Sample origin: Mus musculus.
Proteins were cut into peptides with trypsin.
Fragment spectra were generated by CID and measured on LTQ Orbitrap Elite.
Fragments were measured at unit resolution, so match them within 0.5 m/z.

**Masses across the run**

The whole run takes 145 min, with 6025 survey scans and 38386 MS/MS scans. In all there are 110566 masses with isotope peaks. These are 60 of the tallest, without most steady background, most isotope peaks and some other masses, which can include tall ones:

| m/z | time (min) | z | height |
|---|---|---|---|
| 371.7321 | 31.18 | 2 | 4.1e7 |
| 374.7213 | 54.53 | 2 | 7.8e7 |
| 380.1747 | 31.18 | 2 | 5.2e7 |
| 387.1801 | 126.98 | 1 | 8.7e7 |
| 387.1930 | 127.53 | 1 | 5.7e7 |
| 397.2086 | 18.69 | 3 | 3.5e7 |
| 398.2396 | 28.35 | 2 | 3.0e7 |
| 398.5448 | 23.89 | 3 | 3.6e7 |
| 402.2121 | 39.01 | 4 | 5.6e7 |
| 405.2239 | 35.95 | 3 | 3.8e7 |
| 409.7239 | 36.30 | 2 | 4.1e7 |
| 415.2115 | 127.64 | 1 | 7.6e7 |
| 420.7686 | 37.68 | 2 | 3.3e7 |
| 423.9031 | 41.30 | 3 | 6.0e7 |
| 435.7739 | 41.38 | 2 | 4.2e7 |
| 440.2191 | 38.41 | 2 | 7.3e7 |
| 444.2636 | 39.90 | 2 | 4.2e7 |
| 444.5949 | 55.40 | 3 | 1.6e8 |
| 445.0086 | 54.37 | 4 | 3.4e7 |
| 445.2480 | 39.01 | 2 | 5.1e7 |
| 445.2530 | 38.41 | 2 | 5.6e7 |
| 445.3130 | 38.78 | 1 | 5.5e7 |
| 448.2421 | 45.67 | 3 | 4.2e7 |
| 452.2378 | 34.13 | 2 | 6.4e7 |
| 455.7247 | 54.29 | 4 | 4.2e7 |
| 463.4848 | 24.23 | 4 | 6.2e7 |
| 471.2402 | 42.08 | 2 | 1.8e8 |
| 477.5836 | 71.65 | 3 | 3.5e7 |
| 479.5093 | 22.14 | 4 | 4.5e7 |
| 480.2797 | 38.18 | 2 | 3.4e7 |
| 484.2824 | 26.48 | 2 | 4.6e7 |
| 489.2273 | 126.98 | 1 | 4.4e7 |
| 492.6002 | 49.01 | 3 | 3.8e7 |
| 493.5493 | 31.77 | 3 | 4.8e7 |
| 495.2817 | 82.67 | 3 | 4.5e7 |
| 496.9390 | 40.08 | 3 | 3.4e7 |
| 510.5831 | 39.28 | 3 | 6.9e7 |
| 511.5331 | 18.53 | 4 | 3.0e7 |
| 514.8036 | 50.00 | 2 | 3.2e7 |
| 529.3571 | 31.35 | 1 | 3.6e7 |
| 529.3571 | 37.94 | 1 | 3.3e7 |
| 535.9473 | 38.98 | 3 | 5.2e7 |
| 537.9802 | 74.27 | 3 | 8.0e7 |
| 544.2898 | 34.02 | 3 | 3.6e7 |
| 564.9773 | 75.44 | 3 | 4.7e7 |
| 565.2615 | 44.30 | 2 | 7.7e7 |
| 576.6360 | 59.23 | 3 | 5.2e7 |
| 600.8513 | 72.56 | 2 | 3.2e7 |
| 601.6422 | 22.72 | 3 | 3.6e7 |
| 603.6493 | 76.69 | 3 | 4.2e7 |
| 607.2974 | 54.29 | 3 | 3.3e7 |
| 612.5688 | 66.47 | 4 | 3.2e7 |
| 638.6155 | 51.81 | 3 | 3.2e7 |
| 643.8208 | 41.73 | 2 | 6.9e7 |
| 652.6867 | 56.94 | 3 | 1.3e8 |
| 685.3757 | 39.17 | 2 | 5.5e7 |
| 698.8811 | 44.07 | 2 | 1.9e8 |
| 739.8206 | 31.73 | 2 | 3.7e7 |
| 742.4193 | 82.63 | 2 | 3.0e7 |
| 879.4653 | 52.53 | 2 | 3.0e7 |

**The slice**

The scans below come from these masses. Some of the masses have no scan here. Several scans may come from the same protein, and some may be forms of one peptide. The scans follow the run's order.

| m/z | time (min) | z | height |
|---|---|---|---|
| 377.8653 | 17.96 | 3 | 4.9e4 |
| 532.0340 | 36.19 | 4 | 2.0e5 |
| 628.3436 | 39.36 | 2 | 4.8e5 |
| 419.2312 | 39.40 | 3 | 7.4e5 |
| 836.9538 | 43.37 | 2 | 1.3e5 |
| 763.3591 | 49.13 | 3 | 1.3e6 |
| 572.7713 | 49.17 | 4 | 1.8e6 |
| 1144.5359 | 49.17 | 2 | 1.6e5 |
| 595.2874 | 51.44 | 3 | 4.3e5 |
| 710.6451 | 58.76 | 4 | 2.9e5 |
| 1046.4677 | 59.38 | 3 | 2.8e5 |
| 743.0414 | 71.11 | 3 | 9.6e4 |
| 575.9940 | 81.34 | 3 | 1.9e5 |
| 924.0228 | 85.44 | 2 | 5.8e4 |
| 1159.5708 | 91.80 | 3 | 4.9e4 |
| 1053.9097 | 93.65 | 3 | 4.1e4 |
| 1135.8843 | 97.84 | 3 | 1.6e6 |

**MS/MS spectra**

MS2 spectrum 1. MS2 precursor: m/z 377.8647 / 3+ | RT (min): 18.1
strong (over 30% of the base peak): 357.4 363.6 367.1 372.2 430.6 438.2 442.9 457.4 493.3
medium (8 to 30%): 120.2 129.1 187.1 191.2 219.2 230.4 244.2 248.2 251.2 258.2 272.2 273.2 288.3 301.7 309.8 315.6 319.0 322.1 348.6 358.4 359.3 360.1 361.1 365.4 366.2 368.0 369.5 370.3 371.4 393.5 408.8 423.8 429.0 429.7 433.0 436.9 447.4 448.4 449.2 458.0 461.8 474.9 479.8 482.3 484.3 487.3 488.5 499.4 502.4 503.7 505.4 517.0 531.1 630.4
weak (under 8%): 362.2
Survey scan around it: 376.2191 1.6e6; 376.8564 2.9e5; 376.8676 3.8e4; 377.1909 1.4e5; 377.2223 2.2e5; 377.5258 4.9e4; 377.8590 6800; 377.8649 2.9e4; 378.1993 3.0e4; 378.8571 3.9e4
Annotation:
b5++ or y5++ 315.6
prec-H2O+++ 372.2
y6++ 408.8
b7++ 429.7
y5 or b5 630.4
Rank 1: EEGWKEVVR (confidence 98%)
Source protein: Ankyrin repeat domain-containing protein 17 (Ankrd17, Q99NH0)

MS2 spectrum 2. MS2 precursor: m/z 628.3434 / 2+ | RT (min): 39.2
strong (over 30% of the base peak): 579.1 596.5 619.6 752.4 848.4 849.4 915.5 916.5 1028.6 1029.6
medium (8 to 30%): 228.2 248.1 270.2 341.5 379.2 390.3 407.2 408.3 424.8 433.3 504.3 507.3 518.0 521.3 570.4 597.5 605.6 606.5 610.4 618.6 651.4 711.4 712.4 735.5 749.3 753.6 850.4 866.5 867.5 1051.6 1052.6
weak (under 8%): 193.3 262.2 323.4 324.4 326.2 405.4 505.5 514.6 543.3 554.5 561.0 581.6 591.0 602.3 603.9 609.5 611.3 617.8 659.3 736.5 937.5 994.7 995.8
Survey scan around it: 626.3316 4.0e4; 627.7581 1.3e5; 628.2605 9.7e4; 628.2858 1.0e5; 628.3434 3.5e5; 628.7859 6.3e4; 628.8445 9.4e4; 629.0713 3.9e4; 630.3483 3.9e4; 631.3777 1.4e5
Annotation:
b2 228.2
y2 262.2
b3-H2O 323.4
y5++ 326.2
b3 341.5
y3 390.3
y4 or b4 504.3
y9++ 579.1
b5 605.6
b5 M+1 606.5
prec-H2O++ 619.6
y5 651.4
b6-NH3 or y6-NH3 735.5
y6 752.4
y6 M+1 753.6
b7 866.5
b7 M+1 867.5
y7 915.5
y7 M+1 916.5
b8 994.7
b8 M+1 995.8
y8 1028.6
y8 M+1 1029.6
Rank 1: VKIYTFNQSR (confidence 99%)
Source protein: UTP--glucose-1-phosphate uridylyltransferase (Ugp2, Q91ZJ5)

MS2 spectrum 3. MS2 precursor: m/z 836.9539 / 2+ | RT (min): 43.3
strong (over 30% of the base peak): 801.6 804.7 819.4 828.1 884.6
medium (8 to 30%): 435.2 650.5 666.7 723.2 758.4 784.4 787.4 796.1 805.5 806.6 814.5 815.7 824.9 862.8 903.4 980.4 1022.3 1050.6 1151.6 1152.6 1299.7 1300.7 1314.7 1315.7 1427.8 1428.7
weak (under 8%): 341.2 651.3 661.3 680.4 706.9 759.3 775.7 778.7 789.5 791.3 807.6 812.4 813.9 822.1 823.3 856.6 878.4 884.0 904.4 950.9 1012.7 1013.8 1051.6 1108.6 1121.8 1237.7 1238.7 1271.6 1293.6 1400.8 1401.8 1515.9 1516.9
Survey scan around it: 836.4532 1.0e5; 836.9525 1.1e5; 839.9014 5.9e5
Annotation:
b3 341.2
y3 435.2
y5-NH3 661.3
y10++ 666.7
y11++ 723.2
y6-NH3 789.5
y6 806.6
y6 M+1 807.6
y7-NH3 903.4
y7-NH3 M+1 904.4
y8-NH3 1050.6
y8-NH3 M+1 1051.6
y9-NH3 1151.6
y9-NH3 M+1 1152.6
b10 1237.7
b10 M+1 1238.7
y10-NH3 1314.7
y10-NH3 M+1 1315.7
b11 1400.8
b11 M+1 1401.8
y11-NH3 1427.8
y11-NH3 M+1 1428.7
Rank 1: VKIYTFNQSRYPR with an M+1 precursor (confidence 80%); VKIYTFN[Deamidated]QSRYPR (confidence 10%)
Source protein: UTP--glucose-1-phosphate uridylyltransferase (Ugp2, Q91ZJ5)

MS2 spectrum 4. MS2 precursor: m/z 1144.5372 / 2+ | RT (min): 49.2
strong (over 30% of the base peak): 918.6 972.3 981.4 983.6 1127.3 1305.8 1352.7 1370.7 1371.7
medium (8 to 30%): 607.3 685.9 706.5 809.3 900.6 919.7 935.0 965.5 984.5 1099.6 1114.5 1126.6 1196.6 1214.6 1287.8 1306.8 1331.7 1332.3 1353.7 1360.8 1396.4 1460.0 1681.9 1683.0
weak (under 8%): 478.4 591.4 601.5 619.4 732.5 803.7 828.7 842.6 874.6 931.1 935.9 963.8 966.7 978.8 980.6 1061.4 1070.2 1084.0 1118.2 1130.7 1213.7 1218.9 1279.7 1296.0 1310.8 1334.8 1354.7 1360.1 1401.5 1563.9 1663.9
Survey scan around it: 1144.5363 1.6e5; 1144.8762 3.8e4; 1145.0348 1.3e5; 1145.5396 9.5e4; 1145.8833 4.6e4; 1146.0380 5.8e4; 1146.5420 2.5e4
Annotation:
y3 478.4
a5 591.4
b5-H2O 601.5
y4 607.3
b5 619.4
y12++ 685.9
b6 732.5
b7 803.7
b8-H2O 900.6
b8 918.6
b8 M+1 919.7
y7-H2O 965.5
y7-H2O M+1 966.7
y17++ 981.4
y7 983.6
y7 M+1 984.5
b13-H2O 1287.8
b13 1305.8
b13 M+1 1306.8
y12-H2O 1352.7
y12 1370.7
y12 M+1 1371.7
b16-H2O 1663.9
b16 1681.9
b16 M+1 1683.0
Rank 1: VIDKYLADGGSADTC[Carbamidomethyl]DEFRR (confidence 90%)
Source protein: Ankyrin repeat domain-containing protein 2 (Ankrd2, Q9WV06)

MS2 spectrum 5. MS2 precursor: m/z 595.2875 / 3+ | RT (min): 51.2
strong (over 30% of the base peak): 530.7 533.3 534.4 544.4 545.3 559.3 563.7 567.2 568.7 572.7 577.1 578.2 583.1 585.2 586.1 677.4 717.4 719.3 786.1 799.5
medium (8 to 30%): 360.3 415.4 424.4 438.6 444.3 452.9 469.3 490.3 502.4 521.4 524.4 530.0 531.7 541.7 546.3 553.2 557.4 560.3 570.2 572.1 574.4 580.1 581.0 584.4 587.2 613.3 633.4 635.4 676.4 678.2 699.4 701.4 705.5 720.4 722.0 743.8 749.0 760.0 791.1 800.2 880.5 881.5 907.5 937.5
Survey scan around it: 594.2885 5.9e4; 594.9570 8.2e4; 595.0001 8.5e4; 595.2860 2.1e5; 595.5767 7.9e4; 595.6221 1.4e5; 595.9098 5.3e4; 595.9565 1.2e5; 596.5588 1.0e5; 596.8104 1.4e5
Annotation:
y7++ 424.4
y8++ 452.9
b8++ 469.3
y4 502.4
b9++ 533.3
y9++ 534.4
y5 559.3
y5 M+1 560.3
y10++ 585.2
b10++ 613.3
b12++ or b6-H2O 699.4
y12++ 705.5
b6 717.4
y6 719.3
y6 M+1 720.4
b13++ 749.0
y13++ 799.5
b7 880.5
b7 M+1 881.5
b8 937.5
Rank 1: GEM[Carbamidomethyl]KITYGQC[Carbamidomethyl]GDVLR (confidence 35%); GEMK[Carbamidomethyl]ITYGQC[Carbamidomethyl]GDVLR (confidence 35%); [Carbamidomethyl]-GEMKITYGQC[Carbamidomethyl]GDVLR (confidence 10%); GE[Carbamidomethyl]MKITYGQC[Carbamidomethyl]GDVLR (confidence 5%)
Source protein: Myosin light chain 3 (Myl3, P09542) (or a close relative)

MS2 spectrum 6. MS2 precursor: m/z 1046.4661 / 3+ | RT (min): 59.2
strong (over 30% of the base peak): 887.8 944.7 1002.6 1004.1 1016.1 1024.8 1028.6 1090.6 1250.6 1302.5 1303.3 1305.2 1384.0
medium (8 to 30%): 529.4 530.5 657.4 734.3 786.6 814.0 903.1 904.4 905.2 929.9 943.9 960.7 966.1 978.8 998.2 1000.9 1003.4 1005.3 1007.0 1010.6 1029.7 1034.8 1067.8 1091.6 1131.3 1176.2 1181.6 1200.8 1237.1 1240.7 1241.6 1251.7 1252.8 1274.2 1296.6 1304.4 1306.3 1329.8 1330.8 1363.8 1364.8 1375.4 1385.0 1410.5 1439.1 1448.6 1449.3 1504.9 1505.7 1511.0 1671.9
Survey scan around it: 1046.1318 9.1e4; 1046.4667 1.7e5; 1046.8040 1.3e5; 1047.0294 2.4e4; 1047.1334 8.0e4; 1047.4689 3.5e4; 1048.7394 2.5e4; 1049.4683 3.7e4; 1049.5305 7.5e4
Annotation:
y5 529.4
y5 M+1 530.5
y6 657.4
y7 786.6
b14++ 887.8
b22+++ 903.1
y15++ 904.4
b15++ 944.7
y25+++ 1004.1
b16++ 1024.8
y17-H2O++ 1028.6
y10 1090.6
y10 M+1 1091.6
y11 1250.6
y11 M+1 1251.7
y21++ 1274.2
y22++ 1302.5
b21++ 1305.2
y12 1363.8
y12 M+1 1364.8
y23++ 1384.0
b23++ 1410.5
y24++ 1448.6
Rank 1: KLEYGGQ[Deamidated]TWHEHC[Carbamidomethyl]FLC[Carbamidomethyl]SGC[Carbamidomethyl]EQPLGSR (confidence 25%); KLEYGGQTWHEHC[Carbamidomethyl]FLC[Carbamidomethyl]SGC[Carbamidomethyl]EQPLGSR with an M+1 precursor (confidence 5%)
Source protein: Four and a half LIM domains protein 3 (Fhl3, Q9R059), if the peptide is right

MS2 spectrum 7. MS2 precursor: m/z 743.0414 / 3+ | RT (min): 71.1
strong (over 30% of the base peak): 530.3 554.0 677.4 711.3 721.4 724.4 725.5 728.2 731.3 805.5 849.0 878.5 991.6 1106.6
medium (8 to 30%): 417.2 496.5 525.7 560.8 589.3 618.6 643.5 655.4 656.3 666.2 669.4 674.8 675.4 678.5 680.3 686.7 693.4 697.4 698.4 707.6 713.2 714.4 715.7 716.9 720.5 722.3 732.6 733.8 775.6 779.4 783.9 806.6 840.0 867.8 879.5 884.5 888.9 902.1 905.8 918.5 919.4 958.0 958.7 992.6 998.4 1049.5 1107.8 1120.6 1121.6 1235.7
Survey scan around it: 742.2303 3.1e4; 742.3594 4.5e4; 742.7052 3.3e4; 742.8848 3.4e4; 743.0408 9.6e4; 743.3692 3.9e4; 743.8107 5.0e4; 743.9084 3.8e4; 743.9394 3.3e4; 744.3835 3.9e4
Annotation: no ion series assigned
Rank 1: unassigned

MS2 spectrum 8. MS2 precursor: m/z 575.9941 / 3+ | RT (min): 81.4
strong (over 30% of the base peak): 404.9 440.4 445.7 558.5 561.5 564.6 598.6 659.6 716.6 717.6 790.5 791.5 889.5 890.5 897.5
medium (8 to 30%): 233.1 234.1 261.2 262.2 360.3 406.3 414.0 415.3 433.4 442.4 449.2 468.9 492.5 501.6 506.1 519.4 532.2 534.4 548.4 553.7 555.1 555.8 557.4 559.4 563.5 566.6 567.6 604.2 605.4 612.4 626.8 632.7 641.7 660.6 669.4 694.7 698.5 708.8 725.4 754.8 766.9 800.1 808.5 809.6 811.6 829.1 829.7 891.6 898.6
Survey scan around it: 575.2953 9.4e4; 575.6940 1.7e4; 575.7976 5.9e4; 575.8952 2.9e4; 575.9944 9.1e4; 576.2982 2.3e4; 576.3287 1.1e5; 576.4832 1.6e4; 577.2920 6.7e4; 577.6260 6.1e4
Annotation: no ion series assigned
Rank 1: no reliable match

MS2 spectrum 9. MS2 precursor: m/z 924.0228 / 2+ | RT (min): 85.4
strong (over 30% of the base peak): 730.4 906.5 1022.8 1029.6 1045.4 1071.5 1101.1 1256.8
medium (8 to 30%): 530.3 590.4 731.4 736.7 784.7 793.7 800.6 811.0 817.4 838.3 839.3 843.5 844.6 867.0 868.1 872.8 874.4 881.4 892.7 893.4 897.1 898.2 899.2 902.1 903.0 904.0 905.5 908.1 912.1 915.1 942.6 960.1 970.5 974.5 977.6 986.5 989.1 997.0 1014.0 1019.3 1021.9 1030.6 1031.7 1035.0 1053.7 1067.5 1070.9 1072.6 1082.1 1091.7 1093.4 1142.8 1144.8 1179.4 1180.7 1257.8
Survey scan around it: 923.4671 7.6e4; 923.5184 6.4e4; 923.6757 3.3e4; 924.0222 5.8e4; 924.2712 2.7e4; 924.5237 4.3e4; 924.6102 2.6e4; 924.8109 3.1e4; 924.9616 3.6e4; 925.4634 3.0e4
Annotation:
y5 530.3
y7 730.4
y7 M+1 731.4
b7 817.4
y8 843.5
y8 M+1 844.6
y15++ 867.0
y9 1029.6
y9 M+1 1030.6
y10 1142.8
y11 1256.8
y11 M+1 1257.8
Rank 1: IFNTNNLWISLGAVKR with an M+1 precursor (confidence 99%)
Source protein: UTP--glucose-1-phosphate uridylyltransferase (Ugp2, Q91ZJ5)

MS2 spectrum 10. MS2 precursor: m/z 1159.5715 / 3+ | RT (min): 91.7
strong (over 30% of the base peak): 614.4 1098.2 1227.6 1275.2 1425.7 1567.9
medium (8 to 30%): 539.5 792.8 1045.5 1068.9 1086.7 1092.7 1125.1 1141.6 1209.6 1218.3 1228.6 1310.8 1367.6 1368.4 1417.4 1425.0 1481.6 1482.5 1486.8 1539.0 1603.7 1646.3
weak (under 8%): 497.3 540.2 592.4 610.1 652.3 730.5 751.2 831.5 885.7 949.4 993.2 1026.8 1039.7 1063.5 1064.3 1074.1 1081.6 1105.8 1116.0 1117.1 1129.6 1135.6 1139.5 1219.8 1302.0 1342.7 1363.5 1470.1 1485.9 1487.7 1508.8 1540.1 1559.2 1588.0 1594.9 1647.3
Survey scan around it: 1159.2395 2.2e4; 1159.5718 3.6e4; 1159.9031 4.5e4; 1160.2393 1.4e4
Annotation: no ion series assigned
Rank 1: not identified

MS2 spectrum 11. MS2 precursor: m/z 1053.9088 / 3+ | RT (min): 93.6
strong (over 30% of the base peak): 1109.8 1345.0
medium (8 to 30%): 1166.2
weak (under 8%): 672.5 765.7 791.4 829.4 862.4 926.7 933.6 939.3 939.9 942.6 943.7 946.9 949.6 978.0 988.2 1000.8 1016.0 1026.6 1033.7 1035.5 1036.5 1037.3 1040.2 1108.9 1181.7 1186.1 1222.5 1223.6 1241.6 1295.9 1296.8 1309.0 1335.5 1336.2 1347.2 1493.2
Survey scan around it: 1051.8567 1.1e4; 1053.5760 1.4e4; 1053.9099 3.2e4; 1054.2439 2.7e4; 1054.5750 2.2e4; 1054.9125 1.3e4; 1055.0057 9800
Annotation: no ion series assigned
Rank 1: unidentified

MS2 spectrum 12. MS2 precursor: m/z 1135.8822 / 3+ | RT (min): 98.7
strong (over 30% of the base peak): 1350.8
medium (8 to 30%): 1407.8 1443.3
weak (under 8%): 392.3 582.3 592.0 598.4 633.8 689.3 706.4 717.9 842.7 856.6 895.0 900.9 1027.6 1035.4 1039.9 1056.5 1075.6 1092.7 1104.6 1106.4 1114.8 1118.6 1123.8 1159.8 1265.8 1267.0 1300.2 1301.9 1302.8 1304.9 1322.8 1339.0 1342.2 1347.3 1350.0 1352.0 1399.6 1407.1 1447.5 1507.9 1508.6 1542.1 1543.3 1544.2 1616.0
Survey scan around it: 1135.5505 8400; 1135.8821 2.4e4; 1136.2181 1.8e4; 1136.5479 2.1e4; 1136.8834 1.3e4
Annotation:
b3 392.3
b6-NH3 689.3
b6 706.4
y11 1267.0
y24++ 1350.8
y25++ 1407.8
y26++ 1443.3
y27++ 1507.9
y28++ 1543.3
Rank 1: C[Carbamidomethyl]C[Carbamidomethyl]AEANPPAC[Carbamidomethyl]YGTVLAEFQPLVEEPKN[Deamidated]LVK (confidence 60%); C[Carbamidomethyl]C[Carbamidomethyl]AEANPPAC[Carbamidomethyl]YGTVLAEFQ[Deamidated]PLVEEPKNLVK (confidence 15%)
Source protein: Albumin (Alb, P07724), if the peptide is right

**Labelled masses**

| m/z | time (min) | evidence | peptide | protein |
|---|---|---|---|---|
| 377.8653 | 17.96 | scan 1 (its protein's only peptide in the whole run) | EEGWKEVVR | Ankrd17 (rests on one peptide) |
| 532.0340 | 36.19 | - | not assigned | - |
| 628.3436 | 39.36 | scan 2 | VKIYTFNQSR | Ugp2 |
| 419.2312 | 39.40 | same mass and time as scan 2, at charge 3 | VKIYTFNQSR | Ugp2 |
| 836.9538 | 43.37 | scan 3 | VKIYTFNQSRYPR with an M+1 precursor (uncertain) | Ugp2 |
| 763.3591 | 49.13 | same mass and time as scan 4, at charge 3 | VIDKYLADGGSADTC[Carbamidomethyl]DEFRR | Ankrd2 |
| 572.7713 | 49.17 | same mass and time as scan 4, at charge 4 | VIDKYLADGGSADTC[Carbamidomethyl]DEFRR | Ankrd2 |
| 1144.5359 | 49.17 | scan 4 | VIDKYLADGGSADTC[Carbamidomethyl]DEFRR | Ankrd2 |
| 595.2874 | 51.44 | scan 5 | GEM[Carbamidomethyl]KITYGQC[Carbamidomethyl]GDVLR (site uncertain) | Myl3 (or a close relative) |
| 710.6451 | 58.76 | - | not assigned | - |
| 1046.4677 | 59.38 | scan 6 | KLEYGGQ[Deamidated]TWHEHC[Carbamidomethyl]FLC[Carbamidomethyl]SGC[Carbamidomethyl]EQPLGSR (only a guess) | Fhl3, if the peptide is right |
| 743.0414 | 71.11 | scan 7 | not assigned | - |
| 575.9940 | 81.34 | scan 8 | not assigned | - |
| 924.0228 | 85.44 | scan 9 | IFNTNNLWISLGAVKR with an M+1 precursor | Ugp2 |
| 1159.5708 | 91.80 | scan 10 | not assigned | - |
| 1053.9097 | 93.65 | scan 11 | not assigned | - |
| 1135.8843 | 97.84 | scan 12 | C[Carbamidomethyl]C[Carbamidomethyl]AEANPPAC[Carbamidomethyl]YGTVLAEFQPLVEEPKN[Deamidated]LVK (uncertain) | Alb, if the peptide is right |

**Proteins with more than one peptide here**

- Scans 2, 3 and 9: 3 peptides of UTP--glucose-1-phosphate uridylyltransferase (Ugp2, Q91ZJ5). These scans cover residues 183-195 and 326-341 of its 508 residues.